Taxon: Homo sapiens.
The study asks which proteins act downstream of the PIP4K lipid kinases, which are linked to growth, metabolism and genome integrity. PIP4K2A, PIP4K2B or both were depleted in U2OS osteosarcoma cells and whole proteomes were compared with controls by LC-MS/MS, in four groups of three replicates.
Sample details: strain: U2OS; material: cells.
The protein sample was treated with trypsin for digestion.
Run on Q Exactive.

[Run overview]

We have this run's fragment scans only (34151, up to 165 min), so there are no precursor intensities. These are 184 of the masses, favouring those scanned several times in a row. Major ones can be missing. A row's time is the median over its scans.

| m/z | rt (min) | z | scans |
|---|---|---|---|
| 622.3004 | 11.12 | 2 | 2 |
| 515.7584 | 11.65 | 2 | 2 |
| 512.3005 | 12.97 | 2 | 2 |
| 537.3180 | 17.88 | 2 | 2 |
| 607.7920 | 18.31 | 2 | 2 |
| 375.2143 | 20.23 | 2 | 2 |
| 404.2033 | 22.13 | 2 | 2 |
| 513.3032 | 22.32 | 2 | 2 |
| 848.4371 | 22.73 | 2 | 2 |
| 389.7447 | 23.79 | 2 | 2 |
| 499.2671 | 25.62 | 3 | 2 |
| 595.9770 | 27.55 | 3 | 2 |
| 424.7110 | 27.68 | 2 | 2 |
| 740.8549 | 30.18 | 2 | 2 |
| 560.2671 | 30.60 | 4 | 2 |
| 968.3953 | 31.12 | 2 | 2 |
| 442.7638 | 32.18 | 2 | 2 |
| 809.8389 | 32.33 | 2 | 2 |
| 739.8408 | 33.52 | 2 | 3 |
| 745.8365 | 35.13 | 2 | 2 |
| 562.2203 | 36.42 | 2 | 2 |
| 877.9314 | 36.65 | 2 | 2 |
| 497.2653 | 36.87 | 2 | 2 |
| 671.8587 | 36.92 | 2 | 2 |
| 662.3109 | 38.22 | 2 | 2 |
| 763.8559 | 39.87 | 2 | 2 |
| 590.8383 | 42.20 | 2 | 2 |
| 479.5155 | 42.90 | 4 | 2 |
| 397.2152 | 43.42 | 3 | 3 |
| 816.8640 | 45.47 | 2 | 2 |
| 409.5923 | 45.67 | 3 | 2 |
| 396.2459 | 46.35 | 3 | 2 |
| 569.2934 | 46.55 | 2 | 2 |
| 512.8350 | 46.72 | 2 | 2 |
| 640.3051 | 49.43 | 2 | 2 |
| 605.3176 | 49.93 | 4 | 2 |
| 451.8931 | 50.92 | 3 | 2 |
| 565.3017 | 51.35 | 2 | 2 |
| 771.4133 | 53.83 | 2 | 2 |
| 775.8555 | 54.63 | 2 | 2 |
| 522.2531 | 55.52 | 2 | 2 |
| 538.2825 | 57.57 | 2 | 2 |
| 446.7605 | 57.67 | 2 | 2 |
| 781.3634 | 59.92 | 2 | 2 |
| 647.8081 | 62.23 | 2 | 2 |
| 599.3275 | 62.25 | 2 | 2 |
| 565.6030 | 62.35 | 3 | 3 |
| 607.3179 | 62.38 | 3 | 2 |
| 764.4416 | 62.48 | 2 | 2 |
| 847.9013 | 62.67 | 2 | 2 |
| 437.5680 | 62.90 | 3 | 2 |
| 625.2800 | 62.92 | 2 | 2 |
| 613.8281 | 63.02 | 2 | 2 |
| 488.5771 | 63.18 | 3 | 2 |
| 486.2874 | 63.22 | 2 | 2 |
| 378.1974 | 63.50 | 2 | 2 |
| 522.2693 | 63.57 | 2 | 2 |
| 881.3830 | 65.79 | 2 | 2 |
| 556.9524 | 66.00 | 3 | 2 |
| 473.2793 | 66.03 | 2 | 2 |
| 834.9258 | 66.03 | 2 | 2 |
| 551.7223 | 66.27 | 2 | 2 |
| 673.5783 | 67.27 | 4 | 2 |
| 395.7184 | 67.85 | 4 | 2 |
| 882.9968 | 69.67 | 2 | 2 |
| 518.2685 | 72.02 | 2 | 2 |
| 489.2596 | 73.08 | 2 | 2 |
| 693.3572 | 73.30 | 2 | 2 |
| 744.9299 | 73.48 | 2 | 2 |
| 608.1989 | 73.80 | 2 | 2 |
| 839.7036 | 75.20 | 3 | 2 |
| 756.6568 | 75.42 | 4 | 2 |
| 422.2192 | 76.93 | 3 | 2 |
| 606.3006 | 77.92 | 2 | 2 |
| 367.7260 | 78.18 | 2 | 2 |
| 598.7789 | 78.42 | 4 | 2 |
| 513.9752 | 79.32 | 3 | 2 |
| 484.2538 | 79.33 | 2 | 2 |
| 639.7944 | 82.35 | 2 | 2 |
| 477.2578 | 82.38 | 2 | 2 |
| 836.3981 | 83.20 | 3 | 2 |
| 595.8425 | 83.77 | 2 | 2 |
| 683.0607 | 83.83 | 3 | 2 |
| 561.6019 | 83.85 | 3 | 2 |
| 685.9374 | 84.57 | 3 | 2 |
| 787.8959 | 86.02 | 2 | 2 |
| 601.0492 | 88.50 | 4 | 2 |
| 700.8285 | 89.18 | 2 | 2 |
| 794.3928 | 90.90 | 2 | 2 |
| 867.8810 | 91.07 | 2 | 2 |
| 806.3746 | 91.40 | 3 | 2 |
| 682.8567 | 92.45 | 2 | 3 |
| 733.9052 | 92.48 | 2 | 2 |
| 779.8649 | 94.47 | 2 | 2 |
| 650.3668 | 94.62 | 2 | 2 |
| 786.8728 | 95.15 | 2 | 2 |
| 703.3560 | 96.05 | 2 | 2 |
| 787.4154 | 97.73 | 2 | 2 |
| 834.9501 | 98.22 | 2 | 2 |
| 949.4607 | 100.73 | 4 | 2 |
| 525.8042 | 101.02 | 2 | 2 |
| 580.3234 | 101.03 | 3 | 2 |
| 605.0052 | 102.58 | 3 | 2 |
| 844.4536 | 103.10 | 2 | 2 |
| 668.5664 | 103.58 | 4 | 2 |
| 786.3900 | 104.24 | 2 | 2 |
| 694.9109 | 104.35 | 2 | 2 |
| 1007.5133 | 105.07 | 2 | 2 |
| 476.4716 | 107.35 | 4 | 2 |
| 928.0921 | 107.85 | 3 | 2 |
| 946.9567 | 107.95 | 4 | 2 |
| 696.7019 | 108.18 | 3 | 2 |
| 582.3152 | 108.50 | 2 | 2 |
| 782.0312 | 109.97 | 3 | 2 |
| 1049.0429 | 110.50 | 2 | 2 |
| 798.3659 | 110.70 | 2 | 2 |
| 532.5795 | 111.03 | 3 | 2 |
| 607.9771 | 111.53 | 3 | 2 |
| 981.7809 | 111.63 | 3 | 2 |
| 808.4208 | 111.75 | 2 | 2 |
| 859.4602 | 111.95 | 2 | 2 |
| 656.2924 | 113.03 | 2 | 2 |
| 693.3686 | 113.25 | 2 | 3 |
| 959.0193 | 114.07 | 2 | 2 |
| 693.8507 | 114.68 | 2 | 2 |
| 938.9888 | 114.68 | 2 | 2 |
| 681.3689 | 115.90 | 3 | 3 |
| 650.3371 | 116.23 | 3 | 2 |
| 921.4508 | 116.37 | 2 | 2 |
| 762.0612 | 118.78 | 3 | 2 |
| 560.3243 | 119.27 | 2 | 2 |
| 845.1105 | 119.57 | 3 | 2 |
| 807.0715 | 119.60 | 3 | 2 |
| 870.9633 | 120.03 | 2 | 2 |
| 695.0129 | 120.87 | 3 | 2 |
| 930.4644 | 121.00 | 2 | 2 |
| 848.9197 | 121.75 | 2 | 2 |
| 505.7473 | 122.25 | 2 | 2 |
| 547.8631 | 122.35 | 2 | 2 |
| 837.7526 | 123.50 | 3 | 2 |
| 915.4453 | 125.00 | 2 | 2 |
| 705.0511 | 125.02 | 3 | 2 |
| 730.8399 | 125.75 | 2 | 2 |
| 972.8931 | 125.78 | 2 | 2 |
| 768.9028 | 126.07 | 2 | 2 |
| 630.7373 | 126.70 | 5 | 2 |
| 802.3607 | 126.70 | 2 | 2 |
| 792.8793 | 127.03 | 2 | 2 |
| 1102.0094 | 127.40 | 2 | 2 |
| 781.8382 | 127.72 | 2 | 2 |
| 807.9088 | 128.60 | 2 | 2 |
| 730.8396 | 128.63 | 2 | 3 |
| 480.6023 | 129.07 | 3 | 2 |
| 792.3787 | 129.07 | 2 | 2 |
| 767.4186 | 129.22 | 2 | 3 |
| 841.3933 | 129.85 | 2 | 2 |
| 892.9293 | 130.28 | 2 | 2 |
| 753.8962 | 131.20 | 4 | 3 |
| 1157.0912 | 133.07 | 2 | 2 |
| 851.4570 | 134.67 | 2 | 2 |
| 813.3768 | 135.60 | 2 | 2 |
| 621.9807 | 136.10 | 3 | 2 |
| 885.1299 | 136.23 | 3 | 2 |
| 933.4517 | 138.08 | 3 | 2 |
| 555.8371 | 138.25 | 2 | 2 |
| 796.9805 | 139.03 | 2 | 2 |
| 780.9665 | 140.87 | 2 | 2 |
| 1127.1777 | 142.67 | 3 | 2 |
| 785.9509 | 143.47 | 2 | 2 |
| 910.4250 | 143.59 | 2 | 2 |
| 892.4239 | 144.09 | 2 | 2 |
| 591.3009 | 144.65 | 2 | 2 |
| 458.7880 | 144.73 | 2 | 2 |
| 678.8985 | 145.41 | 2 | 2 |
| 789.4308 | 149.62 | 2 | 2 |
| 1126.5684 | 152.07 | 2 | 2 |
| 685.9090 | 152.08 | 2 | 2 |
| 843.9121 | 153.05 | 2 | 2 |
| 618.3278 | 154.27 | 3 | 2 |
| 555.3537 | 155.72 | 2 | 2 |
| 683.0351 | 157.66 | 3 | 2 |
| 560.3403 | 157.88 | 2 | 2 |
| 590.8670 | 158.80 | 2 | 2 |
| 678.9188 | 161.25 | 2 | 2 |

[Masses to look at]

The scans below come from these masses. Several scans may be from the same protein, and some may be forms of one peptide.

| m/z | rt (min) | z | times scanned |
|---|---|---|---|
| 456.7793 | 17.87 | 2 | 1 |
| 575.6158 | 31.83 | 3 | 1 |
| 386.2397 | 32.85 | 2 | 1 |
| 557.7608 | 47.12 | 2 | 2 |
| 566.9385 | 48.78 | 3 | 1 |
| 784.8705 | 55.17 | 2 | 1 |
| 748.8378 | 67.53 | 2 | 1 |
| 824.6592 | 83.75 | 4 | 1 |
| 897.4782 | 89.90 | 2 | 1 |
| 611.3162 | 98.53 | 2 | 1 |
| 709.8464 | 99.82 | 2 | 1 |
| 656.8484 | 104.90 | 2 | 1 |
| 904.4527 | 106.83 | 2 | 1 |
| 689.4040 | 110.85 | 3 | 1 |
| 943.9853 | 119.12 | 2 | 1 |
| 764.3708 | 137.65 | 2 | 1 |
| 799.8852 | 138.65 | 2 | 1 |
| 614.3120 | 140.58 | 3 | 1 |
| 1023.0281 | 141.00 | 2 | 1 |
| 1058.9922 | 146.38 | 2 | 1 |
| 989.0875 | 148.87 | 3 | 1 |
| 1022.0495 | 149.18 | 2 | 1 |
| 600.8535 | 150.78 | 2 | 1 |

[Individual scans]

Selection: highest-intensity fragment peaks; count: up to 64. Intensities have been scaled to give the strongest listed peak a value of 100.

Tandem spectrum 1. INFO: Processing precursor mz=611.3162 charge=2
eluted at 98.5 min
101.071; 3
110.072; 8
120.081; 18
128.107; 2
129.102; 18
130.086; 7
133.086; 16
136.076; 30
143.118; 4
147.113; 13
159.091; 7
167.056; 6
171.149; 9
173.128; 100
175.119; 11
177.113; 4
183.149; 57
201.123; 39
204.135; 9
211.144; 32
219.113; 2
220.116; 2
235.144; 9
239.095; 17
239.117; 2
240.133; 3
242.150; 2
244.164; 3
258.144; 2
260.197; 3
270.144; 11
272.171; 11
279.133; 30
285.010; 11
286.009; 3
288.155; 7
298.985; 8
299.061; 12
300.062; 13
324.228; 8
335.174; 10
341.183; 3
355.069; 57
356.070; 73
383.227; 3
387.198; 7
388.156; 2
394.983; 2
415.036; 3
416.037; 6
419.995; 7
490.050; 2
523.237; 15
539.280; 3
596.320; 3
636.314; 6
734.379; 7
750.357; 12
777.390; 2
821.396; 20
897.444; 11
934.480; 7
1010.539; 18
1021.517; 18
Plausible peptides:
1) SLSLANLGMMGK [very likely]
From: F-box/LRR-repeat protein 18 (FBXL18, Q96ME1)
Peak annotations:
  147.113 y1
  204.135 y2
  335.174 y3
  523.237 y5
  636.314 y6
  750.357 y7
  821.396 y8
  934.480 y9
  1021.517 y10
  201.123 b2
  288.155 b3
  129.102 y1-H2O
  130.086 y1-NH3
  270.144 b3-H2O
  383.227 b4-H2O
  173.128 a2

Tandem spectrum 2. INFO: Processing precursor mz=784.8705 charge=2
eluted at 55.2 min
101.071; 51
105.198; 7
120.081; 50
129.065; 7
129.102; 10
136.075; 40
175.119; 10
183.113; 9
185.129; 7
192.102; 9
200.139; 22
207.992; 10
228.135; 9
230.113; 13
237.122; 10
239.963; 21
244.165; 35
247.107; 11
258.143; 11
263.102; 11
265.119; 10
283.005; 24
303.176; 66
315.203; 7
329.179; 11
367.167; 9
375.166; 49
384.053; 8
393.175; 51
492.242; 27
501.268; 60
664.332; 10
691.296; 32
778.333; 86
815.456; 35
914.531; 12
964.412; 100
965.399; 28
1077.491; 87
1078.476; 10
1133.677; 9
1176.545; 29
Plausible peptides:
1) YTQVLWSGSEDQR [near certain]
From: Integrin alpha-3 (ITGA3, P26006)
Peak annotations:
  175.119 y1
  303.176 y2
  691.296 y6
  778.333 y7
  964.412 y8
  1077.491 y9
  1176.545 y10
  265.119 b2
  393.175 b3
  492.242 b4
  247.107 b2-H2O
  375.166 b3-H2O
  237.122 a2
  200.139 internal QV-CO
  228.135 internal QV
  230.113 internal TQ
  329.179 internal TQV
  101.071 immonium Q
  136.075 immonium Y

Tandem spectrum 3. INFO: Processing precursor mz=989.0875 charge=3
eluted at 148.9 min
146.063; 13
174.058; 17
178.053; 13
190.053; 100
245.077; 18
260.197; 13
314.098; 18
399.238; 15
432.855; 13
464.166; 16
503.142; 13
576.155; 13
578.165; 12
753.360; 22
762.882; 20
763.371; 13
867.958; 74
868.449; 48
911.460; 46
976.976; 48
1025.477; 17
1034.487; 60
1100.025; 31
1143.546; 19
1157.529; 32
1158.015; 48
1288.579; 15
Plausible peptides:
1) (+42.01)-M(+15.99)EDSMDMDMSPLRPQNYLFGC(+57.02)ELK [likely]
2) (+42.01)-MEDSM(+15.99)DMDMSPLRPQNYLFGC(+57.02)ELK [long shot]
The peaks do not settle the modification site.
From: Nucleophosmin (NPM1, P06748)
Peak annotations (top candidate):
  260.197 y2
  753.360 y6
  1143.546 y9
  762.882 y12(2+)
  867.958 y14(2+)
  911.460 y15(2+)
  976.976 y16(2+)
  1034.487 y17(2+)
  1100.025 y18(2+)
  1157.529 y19(2+)
  190.053 b1
  1025.477 y17-H2O(2+)
  503.142 b4-H2O
  245.077 internal ED
  763.371 internal PQNYLF

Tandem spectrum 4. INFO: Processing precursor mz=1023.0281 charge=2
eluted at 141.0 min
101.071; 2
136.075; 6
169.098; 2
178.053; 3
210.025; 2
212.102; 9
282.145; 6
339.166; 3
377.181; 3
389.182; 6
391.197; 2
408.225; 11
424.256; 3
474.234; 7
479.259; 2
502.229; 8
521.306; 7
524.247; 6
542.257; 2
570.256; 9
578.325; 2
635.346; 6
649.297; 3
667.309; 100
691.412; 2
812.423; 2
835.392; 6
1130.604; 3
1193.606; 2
Plausible peptides: no peptide assigned

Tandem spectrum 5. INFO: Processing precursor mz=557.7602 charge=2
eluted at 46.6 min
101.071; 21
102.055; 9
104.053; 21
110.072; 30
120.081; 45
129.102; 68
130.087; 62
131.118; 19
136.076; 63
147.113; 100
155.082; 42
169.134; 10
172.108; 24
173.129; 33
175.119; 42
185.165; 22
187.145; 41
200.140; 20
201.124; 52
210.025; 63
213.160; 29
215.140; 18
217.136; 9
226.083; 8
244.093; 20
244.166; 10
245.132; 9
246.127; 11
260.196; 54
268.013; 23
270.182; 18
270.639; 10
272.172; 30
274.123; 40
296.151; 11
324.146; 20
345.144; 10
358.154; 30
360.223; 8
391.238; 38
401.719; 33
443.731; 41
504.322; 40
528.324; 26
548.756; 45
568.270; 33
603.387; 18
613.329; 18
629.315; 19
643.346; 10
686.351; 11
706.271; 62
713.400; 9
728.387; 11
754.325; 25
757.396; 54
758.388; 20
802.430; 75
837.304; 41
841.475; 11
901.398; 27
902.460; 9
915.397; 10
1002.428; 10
Plausible peptides: no reliable match

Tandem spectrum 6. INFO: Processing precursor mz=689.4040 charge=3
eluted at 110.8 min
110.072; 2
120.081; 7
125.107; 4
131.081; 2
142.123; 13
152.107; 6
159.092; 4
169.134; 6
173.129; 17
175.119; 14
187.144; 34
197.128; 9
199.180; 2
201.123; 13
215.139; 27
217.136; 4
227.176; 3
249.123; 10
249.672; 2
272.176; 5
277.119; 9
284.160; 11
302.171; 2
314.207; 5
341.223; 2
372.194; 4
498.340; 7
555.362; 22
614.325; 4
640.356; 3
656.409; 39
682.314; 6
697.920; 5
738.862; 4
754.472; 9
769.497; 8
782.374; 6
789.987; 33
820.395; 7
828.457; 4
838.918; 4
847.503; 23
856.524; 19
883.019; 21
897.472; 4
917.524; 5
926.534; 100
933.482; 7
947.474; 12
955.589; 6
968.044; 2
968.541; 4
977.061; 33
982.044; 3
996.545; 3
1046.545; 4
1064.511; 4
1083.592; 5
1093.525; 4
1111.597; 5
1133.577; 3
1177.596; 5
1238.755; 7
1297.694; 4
Plausible peptides:
1) LTSADALRPSVVSITGPLIR [near certain]
From: Stalled ribosome sensor GCN1 (GCN1, Q92616)
Peak annotations:
  175.119 y1
  498.340 y4
  249.672 y4(2+)
  555.362 y5
  656.409 y6
  769.497 y7
  856.524 y8
  955.589 y9
  1238.755 y12
  697.920 y13(2+)
  754.472 y14(2+)
  789.987 y15(2+)
  847.503 y16(2+)
  883.019 y17(2+)
  926.534 y18(2+)
  977.061 y19(2+)
  215.139 b2
  302.171 b3
  828.457 b8
  917.524 y18-H2O(2+)
  968.541 y19-NH3(2+)
  197.128 b2-H2O
  284.160 b3-H2O
  640.356 b13-H2O(2+)
  187.144 a2
  173.129 internal SI-CO
  199.180 internal LI-CO
  201.123 internal SI
  227.176 internal LI

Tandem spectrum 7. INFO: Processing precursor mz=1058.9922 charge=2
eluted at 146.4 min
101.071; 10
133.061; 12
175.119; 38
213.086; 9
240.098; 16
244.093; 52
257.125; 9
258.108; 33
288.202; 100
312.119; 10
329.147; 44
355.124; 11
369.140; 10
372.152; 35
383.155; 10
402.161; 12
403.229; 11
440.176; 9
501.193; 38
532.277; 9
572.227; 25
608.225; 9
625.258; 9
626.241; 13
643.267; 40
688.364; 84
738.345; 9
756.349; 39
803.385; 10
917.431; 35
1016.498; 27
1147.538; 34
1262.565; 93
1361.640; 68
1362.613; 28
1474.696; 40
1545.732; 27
Plausible peptides:
1) DQQEAALVDMVNDGVEDLR [near certain]
From: Glutathione S-transferase P (GSTP1, P09211)
Peak annotations:
  175.119 y1
  288.202 y2
  403.229 y3
  532.277 y4
  688.364 y6
  803.385 y7
  917.431 y8
  1016.498 y9
  1147.538 y10
  1262.565 y11
  1361.640 y12
  1474.696 y13
  1545.732 y14
  244.093 b2
  372.152 b3
  501.193 b4
  572.227 b5
  643.267 b6
  756.349 b7
  355.124 b3-NH3
  625.258 b6-H2O
  626.241 b6-NH3
  738.345 b7-H2O
  240.098 internal QE-H2O
  257.125 internal QQ
  258.108 internal QE
  329.147 internal QEA
  101.071 immonium Q

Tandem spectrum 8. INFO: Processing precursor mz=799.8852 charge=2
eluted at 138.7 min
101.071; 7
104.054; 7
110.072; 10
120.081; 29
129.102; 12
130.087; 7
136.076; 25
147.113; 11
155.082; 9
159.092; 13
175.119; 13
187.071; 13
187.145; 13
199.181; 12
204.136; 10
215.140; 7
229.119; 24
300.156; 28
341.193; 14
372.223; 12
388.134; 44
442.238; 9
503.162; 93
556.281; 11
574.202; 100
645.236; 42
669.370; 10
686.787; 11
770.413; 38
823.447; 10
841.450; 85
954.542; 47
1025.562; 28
Plausible peptides:
1) C(+39.99)MLDAALATLNTHGK [likely]
From: Stalled ribosome sensor GCN1 (GCN1, Q92616), if the peptide is right
Peak annotations:
  147.113 y1
  204.136 y2
  341.193 y3
  442.238 y4
  556.281 y5
  669.370 y6
  770.413 y7
  841.450 y8
  954.542 y9
  1025.562 y10
  388.134 b3
  503.162 b4
  574.202 b5
  645.236 b6
  129.102 y1-H2O
  130.087 y1-NH3
  823.447 y8-H2O
  187.071 internal DA
  187.145 internal TL-CO
  215.140 internal TL
  229.119 internal LD
  300.156 internal LDA
  104.054 immonium M
  110.072 immonium H

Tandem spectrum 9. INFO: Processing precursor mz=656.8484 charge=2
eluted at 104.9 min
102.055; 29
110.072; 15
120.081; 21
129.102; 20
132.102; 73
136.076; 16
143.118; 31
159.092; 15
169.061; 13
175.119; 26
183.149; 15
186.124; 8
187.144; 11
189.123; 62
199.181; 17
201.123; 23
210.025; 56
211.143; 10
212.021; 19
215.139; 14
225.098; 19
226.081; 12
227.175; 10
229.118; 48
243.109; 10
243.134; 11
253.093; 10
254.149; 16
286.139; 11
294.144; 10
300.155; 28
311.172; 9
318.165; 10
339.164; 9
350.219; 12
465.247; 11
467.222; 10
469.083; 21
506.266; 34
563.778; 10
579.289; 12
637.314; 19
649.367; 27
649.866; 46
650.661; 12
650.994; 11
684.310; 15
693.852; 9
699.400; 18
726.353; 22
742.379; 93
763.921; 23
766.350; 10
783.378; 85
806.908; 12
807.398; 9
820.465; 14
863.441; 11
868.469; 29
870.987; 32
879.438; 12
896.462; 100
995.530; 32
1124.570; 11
Plausible peptides:
1) VIHDNFGIVEGL [near certain]
From: Glyceraldehyde-3-phosphate dehydrogenase (GAPDH, P04406)
Peak annotations:
  132.102 y1
  189.123 y2
  318.165 y3
  350.219 b3
  465.247 b4
  579.289 b5
  726.353 b6
  783.378 b7
  896.462 b8
  995.530 b9
  1124.570 b10
  300.155 y3-H2O
  766.350 b7-NH3
  879.438 b8-NH3
  868.469 a8
  286.139 internal VEG
  102.055 immonium E
  110.072 immonium H
  120.081 immonium F

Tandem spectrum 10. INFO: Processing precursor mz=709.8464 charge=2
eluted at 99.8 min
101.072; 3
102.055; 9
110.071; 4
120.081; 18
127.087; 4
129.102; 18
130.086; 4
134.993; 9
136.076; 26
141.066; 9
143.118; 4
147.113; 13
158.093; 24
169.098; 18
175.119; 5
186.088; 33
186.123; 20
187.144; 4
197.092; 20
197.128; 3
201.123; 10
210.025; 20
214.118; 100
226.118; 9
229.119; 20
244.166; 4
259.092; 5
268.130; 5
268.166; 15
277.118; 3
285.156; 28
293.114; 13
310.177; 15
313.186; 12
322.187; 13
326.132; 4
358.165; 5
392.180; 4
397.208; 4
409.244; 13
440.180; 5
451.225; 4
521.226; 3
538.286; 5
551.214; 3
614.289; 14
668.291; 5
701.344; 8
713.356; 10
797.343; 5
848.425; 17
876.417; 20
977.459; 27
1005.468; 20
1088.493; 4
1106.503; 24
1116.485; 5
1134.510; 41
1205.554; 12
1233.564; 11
Plausible peptides:
1) VNVEEFYEVYK [near certain]
From: Nucleoside diphosphate kinase homolog 7 (NME7, Q9Y5B8)
Peak annotations:
  147.113 y1
  310.177 y2
  409.244 y3
  538.286 y4
  701.344 y5
  848.425 y6
  977.459 y7
  1106.503 y8
  214.118 b2
  313.186 b3
  129.102 y1-H2O
  130.086 y1-NH3
  1088.493 y8-H2O
  197.092 b2-NH3
  186.123 a2
  201.123 internal VE-CO
  229.119 internal VE
  259.092 internal EE
  277.118 internal EF
  293.114 internal YE
  392.180 internal YEV
  440.180 internal EFY
  102.055 immonium E
  120.081 immonium F
  136.076 immonium Y

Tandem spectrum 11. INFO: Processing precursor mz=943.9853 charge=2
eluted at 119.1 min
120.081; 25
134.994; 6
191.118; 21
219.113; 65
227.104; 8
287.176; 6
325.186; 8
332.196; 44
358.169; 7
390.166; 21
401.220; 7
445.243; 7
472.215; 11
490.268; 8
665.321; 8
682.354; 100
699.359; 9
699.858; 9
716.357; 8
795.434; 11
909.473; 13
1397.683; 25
Plausible peptides:
1) AFLASPEYVNLPINGN(-17.03)GK [toss-up]
2) AFLASPEYVNLPIN(-17.03)GNGK [long shot]
The peaks do not settle the modification site.
From: Glutathione S-transferase P (GSTP1, P09211), if the peptide is right
Peak annotations (top candidate):
  358.169 y4
  472.215 y5
  682.354 y7
  795.434 y8
  909.473 y9
  1397.683 y13
  699.359 y13(2+)
  219.113 b2
  332.196 b3
  490.268 b5
  716.357 b7
  665.321 y7-NH3
  191.118 a2
  227.104 internal PE
  325.186 internal NLP
  390.166 internal PEY
  120.081 immonium F
  699.858 y13(2+) isotope

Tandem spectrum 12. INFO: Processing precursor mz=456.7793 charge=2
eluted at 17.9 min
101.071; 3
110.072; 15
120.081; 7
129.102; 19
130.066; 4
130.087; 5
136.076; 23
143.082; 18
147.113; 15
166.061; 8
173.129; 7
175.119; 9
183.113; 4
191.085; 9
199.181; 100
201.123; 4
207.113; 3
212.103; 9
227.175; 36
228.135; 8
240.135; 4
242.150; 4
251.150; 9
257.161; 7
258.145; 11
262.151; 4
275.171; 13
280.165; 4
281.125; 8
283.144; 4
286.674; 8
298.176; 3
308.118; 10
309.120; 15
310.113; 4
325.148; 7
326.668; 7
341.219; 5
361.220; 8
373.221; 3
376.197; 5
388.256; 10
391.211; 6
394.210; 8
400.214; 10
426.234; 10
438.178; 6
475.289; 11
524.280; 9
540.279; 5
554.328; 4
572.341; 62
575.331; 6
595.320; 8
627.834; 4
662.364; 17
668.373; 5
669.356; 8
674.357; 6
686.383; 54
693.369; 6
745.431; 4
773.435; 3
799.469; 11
Plausible peptides:
1) LLNPSLQK [near certain]
From: Exportin-5 (XPO5, Q9HAV4)
Peak annotations:
  147.113 y1
  275.171 y2
  388.256 y3
  475.289 y4
  572.341 y5
  286.674 y5(2+)
  686.383 y6
  799.469 y7
  227.175 b2
  341.219 b3
  129.102 y1-H2O
  130.087 y1-NH3
  257.161 y2-H2O
  258.145 y2-NH3
  554.328 y5-H2O
  668.373 y6-H2O
  669.356 y6-NH3
  199.181 a2
  173.129 internal SL-CO
  183.113 internal SL-H2O
  201.123 internal SL
  212.103 internal NP
  228.135 internal LN
  242.150 internal LQ
  280.165 internal PSL-H2O
  298.176 internal PSL
  426.234 internal PSLQ
  101.071 immonium Q
Looks chimeric with: LYRPGSVAYVSR [z=3] - y1 175.119, y2 262.151, y3 361.220, y4 524.280, y5 595.320, b7 773.435

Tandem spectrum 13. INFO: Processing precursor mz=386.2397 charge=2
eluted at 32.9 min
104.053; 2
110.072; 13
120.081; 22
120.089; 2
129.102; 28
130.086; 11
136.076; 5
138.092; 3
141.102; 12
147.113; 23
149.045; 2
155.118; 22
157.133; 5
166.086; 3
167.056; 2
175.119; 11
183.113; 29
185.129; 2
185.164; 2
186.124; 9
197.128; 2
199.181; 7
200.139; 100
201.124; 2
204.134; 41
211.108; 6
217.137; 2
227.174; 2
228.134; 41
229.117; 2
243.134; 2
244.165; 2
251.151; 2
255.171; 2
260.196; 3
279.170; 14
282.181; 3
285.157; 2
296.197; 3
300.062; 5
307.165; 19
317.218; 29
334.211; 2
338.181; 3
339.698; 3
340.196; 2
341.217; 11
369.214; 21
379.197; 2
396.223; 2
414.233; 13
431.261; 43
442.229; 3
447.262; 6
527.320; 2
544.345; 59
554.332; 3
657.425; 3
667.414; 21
Plausible peptides:
1) NLINLGK [near certain]
From: BAR/IMD domain-containing adapter protein 2-like 1 (BAIAP2L1, Q9UHR4)
Peak annotations:
  147.113 y1
  204.134 y2
  317.218 y3
  431.261 y4
  544.345 y5
  657.425 y6
  228.134 b2
  341.217 b3
  129.102 y1-H2O
  130.086 y1-NH3
  186.124 y2-H2O
  414.233 y4-NH3
  527.320 y5-NH3
  211.108 b2-NH3
  200.139 a2
  199.181 internal LI-CO
  227.174 internal LI
  285.157 internal NLG

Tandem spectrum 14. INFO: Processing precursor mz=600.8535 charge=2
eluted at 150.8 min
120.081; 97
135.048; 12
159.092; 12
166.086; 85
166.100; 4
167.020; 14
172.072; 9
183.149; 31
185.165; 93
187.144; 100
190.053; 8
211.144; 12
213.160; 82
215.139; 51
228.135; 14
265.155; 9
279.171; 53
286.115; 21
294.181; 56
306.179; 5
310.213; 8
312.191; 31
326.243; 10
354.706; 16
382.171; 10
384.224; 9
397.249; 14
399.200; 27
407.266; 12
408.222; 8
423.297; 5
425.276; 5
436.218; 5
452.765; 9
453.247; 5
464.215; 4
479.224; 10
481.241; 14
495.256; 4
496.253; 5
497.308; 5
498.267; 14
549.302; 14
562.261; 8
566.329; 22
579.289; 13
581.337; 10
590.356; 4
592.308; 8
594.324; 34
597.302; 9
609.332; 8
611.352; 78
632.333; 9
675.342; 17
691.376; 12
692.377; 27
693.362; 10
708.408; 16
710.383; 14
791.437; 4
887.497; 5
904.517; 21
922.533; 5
Plausible peptides:
1) LVINGNPITIF [near certain]
From: Glyceraldehyde-3-phosphate dehydrogenase (GAPDH, P04406)
Peak annotations:
  166.086 y1
  279.171 y2
  590.356 y5
  213.160 b2
  326.243 b3
  497.308 b5
  611.352 b6
  708.408 b7
  922.533 b9
  594.324 b6-NH3
  691.376 b7-NH3
  185.165 a2
  172.072 internal NG
  183.149 internal PI-CO
  187.144 internal IT-CO
  211.144 internal PI
  215.139 internal IT
  228.135 internal IN
  286.115 internal NGN
  294.181 internal PIT-H2O
  312.191 internal PIT
  384.224 internal VING
  399.200 internal INGN
  425.276 internal PITI
  120.081 immonium F

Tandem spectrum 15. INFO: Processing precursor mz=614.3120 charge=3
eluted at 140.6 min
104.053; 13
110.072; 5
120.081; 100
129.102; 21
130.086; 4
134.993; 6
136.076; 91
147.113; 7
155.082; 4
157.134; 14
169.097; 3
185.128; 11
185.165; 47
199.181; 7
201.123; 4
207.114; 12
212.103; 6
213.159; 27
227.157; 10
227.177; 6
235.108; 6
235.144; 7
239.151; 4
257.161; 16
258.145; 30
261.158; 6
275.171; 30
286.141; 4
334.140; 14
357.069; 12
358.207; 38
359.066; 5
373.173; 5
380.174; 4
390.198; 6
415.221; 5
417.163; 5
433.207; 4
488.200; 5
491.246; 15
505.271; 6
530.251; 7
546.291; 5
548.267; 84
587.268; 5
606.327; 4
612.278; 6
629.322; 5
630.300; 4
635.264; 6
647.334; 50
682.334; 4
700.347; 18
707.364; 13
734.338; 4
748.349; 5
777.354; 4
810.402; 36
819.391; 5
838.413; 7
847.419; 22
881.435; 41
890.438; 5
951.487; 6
Plausible peptides:
1) VLSDVDAFIAYVGTDQK [very likely]
From: Exportin-5 (XPO5, Q9HAV4)
Peak annotations:
  147.113 y1
  275.171 y2
  390.198 y3
  491.246 y4
  548.267 y5
  647.334 y6
  810.402 y7
  881.435 y8
  213.159 b2
  415.221 b4
  700.347 b7
  847.419 b8
  129.102 y1-H2O
  130.086 y1-NH3
  257.161 y2-H2O
  258.145 y2-NH3
  373.173 y3-NH3
  682.334 b7-H2O
  185.165 a2
  157.134 internal IA-CO
  185.128 internal IA
  201.123 internal LS
  207.114 internal AY-CO
  235.108 internal AY
  261.158 internal FI
  286.141 internal VDA
  334.140 internal DAF
  417.163 internal SDVD
  433.207 internal VDAF
  120.081 immonium F
  136.076 immonium Y

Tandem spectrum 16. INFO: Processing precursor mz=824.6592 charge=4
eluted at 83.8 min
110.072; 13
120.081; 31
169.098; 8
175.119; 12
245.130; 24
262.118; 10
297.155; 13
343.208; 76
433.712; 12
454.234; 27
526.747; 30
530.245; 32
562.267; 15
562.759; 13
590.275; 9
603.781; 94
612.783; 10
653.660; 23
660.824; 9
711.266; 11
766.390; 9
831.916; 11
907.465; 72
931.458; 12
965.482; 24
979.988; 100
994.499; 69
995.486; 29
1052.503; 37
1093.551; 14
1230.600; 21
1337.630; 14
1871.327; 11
Plausible peptides:
1) FPVPHNGSSEATLPAQMSTLHVSPPPSADPAR [very likely]
From: PDZ and LIM domain protein 4 (PDLIM4, P50479)
Peak annotations:
  175.119 y1
  343.208 y3
  907.465 y9
  454.234 y9(2+)
  994.499 y10
  1093.551 y11
  1230.600 y12
  766.390 y15(2+)
  831.916 y16(2+)
  931.458 y18(2+)
  979.988 y19(2+)
  653.660 y19(3+)
  245.130 b2
  526.747 b10(2+)
  562.267 b11(2+)
  612.783 b12(2+)
  1337.630 b13
  603.781 b12-H2O(2+)
  660.824 b13-NH3(2+)
  169.098 internal PA
  297.155 internal PAQ
  110.072 immonium H
  120.081 immonium F

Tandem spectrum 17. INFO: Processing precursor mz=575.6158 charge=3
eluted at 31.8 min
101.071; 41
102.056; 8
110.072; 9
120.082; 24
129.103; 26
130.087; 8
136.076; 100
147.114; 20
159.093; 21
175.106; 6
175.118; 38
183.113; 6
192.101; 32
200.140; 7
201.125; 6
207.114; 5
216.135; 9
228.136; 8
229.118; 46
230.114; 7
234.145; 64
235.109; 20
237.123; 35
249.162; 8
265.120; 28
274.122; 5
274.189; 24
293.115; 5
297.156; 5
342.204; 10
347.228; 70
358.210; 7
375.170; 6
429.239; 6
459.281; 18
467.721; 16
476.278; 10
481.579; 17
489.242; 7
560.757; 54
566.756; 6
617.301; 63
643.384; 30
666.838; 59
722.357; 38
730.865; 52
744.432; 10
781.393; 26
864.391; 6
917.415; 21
Relative to scan 2, this peptide measures about 156.10 Da heavier. The peaks in common include that scan's b2 and y1. Moved by the same mass: scan 2's y2 to 459.281 (y3 here).
Plausible peptides:
1) YTQVLWSGSEDQRR [near certain]
From: Integrin alpha-3 (ITGA3, P26006)
Peak annotations:
  175.118 y1
  459.281 y3
  467.721 y8(2+)
  560.757 y9(2+)
  617.301 y10(2+)
  666.838 y11(2+)
  730.865 y12(2+)
  781.393 y13(2+)
  265.120 b2
  917.415 y8-NH3
  722.357 y12-NH3(2+)
  375.170 b3-H2O
  237.123 a2
  200.140 internal QV-CO
  228.136 internal QV
  230.114 internal TQ
  101.071 immonium Q
  102.056 immonium E
  136.076 immonium Y
  159.093 immonium W

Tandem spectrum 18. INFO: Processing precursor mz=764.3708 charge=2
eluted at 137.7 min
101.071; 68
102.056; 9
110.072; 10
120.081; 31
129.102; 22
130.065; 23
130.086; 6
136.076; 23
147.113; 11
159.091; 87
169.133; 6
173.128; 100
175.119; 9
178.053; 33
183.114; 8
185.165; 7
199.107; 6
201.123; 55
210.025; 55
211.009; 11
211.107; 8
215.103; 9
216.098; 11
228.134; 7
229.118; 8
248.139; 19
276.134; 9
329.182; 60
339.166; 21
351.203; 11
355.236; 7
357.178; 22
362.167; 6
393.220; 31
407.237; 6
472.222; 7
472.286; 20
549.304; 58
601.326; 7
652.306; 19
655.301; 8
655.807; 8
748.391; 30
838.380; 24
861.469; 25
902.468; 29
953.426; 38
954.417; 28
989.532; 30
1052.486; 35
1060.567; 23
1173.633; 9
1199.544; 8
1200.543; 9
Plausible peptides: no confident match

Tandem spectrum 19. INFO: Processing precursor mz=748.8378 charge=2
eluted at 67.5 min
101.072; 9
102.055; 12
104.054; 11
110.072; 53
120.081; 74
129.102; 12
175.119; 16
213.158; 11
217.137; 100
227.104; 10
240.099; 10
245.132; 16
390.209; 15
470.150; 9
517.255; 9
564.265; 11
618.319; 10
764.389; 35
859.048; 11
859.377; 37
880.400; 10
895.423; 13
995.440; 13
Plausible peptides:
1) MIEQDDFDINTR [near certain]
From: Bifunctional UDP-N-acetylglucosamine 2-epimerase/N-acetylmannosamine kinase (GNE, Q9Y223)
Peak annotations:
  175.119 y1
  390.209 y3
  618.319 y5
  995.440 y8
  245.132 b2
  217.137 a2
  101.072 immonium Q
  102.055 immonium E
  104.054 immonium M
  120.081 immonium F

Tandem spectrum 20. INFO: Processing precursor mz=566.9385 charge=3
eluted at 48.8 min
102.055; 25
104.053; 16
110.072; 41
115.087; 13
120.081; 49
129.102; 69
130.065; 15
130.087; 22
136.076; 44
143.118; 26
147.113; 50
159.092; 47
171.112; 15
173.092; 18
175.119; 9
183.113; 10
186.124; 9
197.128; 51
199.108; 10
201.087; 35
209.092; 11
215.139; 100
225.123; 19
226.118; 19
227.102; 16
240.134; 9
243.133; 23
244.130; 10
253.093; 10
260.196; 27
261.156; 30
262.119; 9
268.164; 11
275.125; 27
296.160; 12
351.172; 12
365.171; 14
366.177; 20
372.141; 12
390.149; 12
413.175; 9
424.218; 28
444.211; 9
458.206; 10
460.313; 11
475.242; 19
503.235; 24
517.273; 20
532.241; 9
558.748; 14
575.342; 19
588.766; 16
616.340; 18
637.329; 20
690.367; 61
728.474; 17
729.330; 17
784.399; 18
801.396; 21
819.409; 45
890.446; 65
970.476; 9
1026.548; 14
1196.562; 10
Plausible peptides:
1) LDHHPEWFNVYNK [near certain]
From: Pterin-4-alpha-carbinolamine dehydratase (PCBD1, P61457)
Peak annotations:
  147.113 y1
  261.156 y2
  424.218 y3
  637.329 y5
  784.399 y6
  970.476 y7
  1196.562 y9
  366.177 b3
  503.235 b4
  729.330 b6
  365.171 b6(2+)
  458.206 b7(2+)
  588.766 b9(2+)
  129.102 y1-H2O
  130.087 y1-NH3
  244.130 y2-NH3
  475.242 a4
  390.149 internal DHH
  102.055 immonium E
  110.072 immonium H
  120.081 immonium F
  136.076 immonium Y
  159.092 immonium W
Looks chimeric with: ELAEDDSILK [z=2] - b2 243.133, y2 260.196, y4 460.313, y5 575.342, y6 690.367, y7 819.409, y8 890.446

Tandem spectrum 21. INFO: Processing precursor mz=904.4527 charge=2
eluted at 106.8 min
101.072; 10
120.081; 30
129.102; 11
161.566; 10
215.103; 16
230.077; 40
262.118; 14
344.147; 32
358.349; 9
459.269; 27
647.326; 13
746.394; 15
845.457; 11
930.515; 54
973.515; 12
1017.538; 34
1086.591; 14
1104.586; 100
Plausible peptides:
1) VDEFNVSSPQFVGNLR [very likely]
From: Cyclin-H (CCNH, P51946)
Peak annotations:
  459.269 y4
  930.515 y8
  1017.538 y9
  1104.586 y10
  215.103 b2
  344.147 b3
  262.118 internal FN
  101.072 immonium Q
  120.081 immonium F

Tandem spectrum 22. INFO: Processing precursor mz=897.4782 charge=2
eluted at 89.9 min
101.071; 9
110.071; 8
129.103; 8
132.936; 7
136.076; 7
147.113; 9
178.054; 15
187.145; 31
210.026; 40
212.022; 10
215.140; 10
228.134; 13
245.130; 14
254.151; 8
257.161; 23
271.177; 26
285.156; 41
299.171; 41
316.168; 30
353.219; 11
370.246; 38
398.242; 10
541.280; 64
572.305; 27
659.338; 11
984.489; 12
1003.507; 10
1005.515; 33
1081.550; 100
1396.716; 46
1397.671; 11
Plausible peptides:
1) LGGAVPFAPPEVSPEQAK [very likely]
From: Uncharacterized protein FLJ45252 (Q6ZSR9)
Peak annotations:
  147.113 y1
  572.305 y5
  659.338 y6
  984.489 y9
  1081.550 y10
  541.280 y10(2+)
  1396.716 y13
  228.134 b3
  299.171 b4
  398.242 b5
  129.103 y1-H2O
  271.177 a4
  370.246 a5
  245.130 internal PF
  285.156 internal GGAV
  316.168 internal PFA
  101.071 immonium Q

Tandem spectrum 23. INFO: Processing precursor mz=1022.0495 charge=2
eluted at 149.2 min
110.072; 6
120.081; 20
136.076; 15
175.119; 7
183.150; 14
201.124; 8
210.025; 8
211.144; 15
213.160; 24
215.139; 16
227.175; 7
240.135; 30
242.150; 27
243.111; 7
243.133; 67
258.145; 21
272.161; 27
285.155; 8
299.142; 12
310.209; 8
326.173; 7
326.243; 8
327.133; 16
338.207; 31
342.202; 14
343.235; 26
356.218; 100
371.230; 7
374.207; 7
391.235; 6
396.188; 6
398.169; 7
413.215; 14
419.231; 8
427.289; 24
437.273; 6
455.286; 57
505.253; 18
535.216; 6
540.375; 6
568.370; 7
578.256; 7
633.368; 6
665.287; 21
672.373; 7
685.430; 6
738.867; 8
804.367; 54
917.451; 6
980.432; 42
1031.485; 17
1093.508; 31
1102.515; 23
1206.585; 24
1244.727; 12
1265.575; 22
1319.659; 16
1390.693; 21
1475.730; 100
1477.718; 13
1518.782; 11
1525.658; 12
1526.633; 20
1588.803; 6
Plausible peptides:
1) ELLVLPIYANLPSDMQAR [near certain]
From: Pre-mRNA-splicing factor ATP-dependent RNA helicase DHX16 (DHX16, O60231)
Peak annotations:
  175.119 y1
  505.253 y4
  804.367 y7
  917.451 y8
  1031.485 y9
  1102.515 y10
  1475.730 y13
  1588.803 y14
  243.133 b2
  356.218 b3
  455.286 b4
  568.370 b5
  338.207 b3-H2O
  437.273 b4-H2O
  215.139 a2
  427.289 a4
  540.375 a5
  183.150 internal LP-CO
  211.144 internal LP
  213.160 internal LV
  227.175 internal LL
  310.209 internal VLP
  326.243 internal LLV
  374.207 internal PIY
  136.076 immonium Y
Looks chimeric with: VTGLFPGNYVESIMHYTD [z=2] - b2 201.124, b3 258.145, b4 371.230, y4 535.216, b7 672.373, y13 1525.658

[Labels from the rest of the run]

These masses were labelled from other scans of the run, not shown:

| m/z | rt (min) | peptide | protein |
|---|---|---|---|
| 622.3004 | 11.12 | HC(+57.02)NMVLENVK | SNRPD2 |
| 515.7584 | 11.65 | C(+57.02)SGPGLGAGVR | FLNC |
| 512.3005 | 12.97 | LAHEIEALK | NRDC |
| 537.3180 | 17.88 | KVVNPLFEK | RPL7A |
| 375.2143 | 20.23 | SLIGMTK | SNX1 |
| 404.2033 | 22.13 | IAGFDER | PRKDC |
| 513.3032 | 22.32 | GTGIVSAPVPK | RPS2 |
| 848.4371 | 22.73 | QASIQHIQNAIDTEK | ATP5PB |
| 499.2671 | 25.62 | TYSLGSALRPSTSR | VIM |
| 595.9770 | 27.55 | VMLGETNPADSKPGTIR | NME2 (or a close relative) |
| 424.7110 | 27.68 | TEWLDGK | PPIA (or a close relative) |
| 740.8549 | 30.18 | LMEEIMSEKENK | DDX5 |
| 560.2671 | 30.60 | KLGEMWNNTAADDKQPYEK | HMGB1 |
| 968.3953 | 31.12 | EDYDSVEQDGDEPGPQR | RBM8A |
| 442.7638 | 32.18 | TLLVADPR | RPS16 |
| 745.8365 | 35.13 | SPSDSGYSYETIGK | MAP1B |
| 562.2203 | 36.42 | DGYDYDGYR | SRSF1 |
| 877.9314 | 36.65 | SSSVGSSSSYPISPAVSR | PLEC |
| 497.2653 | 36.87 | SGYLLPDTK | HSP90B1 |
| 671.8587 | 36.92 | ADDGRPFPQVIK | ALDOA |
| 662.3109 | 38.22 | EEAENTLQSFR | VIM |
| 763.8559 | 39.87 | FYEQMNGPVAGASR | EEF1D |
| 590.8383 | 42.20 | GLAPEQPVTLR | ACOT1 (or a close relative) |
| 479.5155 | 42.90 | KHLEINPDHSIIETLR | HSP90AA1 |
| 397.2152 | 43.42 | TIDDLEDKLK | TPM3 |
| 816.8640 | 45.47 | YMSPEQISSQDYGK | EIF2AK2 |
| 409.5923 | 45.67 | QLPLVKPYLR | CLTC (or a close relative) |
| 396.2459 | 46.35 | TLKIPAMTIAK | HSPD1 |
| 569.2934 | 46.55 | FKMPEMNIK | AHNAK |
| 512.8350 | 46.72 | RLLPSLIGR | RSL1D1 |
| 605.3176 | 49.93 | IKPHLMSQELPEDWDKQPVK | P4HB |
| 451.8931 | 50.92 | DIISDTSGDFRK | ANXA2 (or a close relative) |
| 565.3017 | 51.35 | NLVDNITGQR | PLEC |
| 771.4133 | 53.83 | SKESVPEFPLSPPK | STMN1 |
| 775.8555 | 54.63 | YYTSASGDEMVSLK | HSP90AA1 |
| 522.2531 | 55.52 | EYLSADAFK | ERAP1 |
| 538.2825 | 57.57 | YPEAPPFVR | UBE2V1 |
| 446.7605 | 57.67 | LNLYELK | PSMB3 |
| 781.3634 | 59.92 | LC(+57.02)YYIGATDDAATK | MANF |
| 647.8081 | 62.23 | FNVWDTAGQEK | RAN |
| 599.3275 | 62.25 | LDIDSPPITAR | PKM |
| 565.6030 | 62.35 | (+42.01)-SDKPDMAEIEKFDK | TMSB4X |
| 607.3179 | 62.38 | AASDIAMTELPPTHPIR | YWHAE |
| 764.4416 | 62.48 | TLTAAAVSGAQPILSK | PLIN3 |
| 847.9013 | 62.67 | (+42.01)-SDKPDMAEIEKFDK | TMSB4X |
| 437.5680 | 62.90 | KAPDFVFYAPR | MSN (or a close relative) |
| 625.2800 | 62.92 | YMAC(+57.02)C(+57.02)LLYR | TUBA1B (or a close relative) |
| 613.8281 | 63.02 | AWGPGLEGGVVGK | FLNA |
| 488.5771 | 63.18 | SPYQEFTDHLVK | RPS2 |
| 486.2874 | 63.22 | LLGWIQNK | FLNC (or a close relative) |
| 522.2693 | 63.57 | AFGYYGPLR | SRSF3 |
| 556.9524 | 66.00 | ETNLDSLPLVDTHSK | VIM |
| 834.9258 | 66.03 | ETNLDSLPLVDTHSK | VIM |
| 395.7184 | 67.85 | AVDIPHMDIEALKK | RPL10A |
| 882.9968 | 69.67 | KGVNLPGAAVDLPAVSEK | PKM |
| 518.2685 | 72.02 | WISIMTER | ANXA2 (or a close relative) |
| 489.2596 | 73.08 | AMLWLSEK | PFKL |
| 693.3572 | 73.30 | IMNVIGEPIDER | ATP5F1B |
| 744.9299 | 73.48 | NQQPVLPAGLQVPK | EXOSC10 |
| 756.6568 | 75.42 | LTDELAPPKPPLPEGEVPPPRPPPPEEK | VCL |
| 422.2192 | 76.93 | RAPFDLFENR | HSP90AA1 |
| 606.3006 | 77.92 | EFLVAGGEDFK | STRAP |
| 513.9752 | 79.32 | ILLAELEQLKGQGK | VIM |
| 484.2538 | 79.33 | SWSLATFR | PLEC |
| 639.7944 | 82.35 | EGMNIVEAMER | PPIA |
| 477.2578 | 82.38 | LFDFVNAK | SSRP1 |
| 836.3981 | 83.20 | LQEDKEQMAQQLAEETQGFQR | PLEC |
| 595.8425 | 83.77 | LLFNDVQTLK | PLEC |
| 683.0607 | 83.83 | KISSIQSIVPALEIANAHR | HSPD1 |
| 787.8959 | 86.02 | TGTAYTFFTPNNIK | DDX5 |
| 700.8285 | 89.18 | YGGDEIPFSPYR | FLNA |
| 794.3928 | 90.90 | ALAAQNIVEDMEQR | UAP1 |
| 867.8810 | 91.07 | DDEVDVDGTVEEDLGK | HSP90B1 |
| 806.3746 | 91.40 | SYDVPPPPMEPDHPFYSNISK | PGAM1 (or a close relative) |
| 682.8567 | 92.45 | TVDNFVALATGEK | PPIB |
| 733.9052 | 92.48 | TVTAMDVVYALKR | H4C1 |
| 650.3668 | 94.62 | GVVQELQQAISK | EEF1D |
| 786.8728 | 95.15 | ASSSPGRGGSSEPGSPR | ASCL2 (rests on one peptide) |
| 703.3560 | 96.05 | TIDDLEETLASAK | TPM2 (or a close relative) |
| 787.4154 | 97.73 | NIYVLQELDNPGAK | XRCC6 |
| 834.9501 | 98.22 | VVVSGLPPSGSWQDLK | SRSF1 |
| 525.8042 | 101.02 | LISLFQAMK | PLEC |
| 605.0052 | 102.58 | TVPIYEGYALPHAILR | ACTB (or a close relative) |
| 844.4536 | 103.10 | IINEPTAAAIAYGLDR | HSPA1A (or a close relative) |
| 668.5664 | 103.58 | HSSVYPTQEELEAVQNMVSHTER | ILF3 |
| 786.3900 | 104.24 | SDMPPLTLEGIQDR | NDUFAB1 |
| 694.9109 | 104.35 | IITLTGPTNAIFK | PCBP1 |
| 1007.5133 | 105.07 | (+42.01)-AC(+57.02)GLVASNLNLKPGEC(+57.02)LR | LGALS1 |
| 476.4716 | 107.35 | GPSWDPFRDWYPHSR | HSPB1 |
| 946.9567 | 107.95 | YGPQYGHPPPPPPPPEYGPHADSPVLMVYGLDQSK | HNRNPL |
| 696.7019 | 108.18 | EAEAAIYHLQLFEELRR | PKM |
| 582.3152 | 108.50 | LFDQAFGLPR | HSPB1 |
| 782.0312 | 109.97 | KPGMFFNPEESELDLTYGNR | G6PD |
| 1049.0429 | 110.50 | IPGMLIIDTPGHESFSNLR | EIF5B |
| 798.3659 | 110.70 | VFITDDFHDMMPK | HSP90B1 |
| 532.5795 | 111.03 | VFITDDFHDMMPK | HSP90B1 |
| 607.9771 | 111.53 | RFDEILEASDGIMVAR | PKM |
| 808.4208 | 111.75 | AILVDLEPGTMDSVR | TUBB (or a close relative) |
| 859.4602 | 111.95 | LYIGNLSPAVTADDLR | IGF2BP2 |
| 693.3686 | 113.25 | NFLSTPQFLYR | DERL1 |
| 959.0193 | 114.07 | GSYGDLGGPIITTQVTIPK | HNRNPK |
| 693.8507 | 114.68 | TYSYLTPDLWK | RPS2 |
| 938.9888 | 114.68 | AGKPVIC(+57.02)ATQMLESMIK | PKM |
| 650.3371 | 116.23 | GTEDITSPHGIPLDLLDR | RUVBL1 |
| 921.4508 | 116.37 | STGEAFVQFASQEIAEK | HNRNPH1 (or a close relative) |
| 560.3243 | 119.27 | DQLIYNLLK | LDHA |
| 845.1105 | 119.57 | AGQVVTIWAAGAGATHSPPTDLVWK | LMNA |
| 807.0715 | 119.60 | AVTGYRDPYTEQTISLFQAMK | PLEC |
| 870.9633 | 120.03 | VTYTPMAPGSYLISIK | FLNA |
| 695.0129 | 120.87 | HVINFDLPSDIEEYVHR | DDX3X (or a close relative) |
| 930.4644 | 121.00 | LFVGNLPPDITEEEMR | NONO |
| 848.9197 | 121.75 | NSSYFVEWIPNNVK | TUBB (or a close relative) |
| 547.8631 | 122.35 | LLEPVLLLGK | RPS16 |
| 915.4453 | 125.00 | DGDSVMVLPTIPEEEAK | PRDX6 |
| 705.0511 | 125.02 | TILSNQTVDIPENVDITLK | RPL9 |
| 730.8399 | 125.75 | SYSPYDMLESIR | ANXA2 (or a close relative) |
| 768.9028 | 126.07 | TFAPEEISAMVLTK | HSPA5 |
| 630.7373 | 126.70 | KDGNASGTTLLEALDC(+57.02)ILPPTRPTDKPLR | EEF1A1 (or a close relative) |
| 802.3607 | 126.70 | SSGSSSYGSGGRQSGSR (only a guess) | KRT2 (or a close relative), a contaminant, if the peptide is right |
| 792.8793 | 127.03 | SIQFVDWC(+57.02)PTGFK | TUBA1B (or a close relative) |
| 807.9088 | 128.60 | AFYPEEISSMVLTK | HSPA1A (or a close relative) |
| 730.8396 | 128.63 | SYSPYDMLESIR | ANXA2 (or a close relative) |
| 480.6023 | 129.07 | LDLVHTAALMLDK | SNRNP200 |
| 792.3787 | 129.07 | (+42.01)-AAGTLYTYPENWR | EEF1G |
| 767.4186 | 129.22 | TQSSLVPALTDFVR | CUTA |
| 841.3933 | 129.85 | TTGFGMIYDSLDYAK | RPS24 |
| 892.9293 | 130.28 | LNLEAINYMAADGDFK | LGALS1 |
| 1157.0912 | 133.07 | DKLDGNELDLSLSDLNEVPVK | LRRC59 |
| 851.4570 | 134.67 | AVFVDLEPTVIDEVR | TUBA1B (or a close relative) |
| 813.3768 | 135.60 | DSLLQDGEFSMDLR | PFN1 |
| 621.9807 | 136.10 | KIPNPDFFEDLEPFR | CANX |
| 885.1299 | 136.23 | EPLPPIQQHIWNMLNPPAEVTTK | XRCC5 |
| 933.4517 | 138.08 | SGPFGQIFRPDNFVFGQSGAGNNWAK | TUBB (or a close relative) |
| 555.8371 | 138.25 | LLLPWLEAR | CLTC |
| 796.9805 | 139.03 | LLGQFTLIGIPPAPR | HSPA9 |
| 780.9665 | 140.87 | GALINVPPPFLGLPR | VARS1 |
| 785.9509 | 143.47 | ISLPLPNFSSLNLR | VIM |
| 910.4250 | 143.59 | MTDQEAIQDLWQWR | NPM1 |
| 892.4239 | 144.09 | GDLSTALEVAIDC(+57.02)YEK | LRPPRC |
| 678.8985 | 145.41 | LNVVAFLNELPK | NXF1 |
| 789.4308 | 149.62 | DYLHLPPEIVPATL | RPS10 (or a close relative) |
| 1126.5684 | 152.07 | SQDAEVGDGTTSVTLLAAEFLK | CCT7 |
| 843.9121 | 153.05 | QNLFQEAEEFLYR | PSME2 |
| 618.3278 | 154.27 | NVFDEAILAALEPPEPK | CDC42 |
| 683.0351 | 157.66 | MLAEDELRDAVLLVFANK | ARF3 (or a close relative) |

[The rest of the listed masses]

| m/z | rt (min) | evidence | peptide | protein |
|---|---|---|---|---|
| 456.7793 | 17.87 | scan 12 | LLNPSLQK | XPO5 |
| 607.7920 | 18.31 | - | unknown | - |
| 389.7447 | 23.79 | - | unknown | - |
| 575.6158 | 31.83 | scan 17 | YTQVLWSGSEDQRR | ITGA3 |
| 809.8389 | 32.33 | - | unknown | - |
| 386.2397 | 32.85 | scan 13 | NLINLGK | BAIAP2L1 |
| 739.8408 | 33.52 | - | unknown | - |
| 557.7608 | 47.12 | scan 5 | unknown | - |
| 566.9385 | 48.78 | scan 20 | LDHHPEWFNVYNK | PCBD1 |
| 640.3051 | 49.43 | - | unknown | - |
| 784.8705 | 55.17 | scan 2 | YTQVLWSGSEDQR | ITGA3 |
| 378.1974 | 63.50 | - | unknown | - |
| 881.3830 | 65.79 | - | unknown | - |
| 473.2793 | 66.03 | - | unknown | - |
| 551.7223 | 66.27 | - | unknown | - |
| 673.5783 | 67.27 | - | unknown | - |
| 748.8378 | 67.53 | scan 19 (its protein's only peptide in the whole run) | MIEQDDFDINTR | GNE (rests on one peptide) |
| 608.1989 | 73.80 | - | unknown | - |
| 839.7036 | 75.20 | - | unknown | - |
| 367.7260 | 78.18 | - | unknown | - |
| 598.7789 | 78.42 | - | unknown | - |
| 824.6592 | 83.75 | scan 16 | FPVPHNGSSEATLPAQMSTLHVSPPPSADPAR | PDLIM4 |
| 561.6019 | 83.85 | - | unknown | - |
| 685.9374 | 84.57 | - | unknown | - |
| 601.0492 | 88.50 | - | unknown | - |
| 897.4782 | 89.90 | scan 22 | LGGAVPFAPPEVSPEQAK | Uncharacterized protein FLJ45252 (Q6ZSR9) |
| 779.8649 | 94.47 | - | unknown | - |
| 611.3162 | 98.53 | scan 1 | SLSLANLGMMGK | FBXL18 |
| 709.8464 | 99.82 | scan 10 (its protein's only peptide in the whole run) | VNVEEFYEVYK | NME7 (rests on one peptide) |
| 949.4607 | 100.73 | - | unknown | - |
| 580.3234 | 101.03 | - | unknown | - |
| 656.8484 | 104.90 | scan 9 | VIHDNFGIVEGL | GAPDH |
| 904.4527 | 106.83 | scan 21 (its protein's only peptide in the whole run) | VDEFNVSSPQFVGNLR | CCNH (rests on one peptide) |
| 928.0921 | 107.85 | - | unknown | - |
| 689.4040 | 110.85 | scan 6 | LTSADALRPSVVSITGPLIR | GCN1 |
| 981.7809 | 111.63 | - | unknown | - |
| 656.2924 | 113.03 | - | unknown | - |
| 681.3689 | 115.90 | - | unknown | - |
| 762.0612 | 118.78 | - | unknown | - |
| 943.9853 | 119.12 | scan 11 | AFLASPEYVNLPINGN(-17.03)GK (uncertain) | GSTP1, if the peptide is right |
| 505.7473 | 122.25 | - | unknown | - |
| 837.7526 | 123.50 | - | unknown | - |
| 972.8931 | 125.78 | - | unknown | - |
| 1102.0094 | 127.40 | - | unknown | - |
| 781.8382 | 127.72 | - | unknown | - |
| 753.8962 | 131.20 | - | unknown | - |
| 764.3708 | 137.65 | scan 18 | unknown | - |
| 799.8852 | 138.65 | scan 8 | C(+39.99)MLDAALATLNTHGK (uncertain) | GCN1, if the peptide is right |
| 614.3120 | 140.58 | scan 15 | VLSDVDAFIAYVGTDQK | XPO5 |
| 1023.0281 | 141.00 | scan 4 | unknown | - |
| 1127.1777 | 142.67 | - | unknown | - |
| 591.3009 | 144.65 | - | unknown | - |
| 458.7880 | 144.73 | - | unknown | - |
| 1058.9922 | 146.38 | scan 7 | DQQEAALVDMVNDGVEDLR | GSTP1 |
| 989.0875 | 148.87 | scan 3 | (+42.01)-M(+15.99)EDSMDMDMSPLRPQNYLFGC(+57.02)ELK (site uncertain) | NPM1 |
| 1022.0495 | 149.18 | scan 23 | ELLVLPIYANLPSDMQAR | DHX16 |
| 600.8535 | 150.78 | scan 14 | LVINGNPITIF | GAPDH |
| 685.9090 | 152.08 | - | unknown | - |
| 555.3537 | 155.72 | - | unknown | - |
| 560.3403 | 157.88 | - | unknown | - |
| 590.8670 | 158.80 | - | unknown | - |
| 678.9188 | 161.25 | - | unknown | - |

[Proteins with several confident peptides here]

- Scans 2 and 17: 2 peptides of Integrin alpha-3 (ITGA3, P26006). These scans cover residues 144-157 of its 1051 residues.
- Scans 9 and 14: 2 peptides of Glyceraldehyde-3-phosphate dehydrogenase (GAPDH, P04406). These scans cover residues 67-77 and 163-174 of its 335 residues.
- Scans 12 and 15: 2 peptides of Exportin-5 (XPO5, Q9HAV4). These scans cover residues 688-704 and 1133-1140 of its 1204 residues.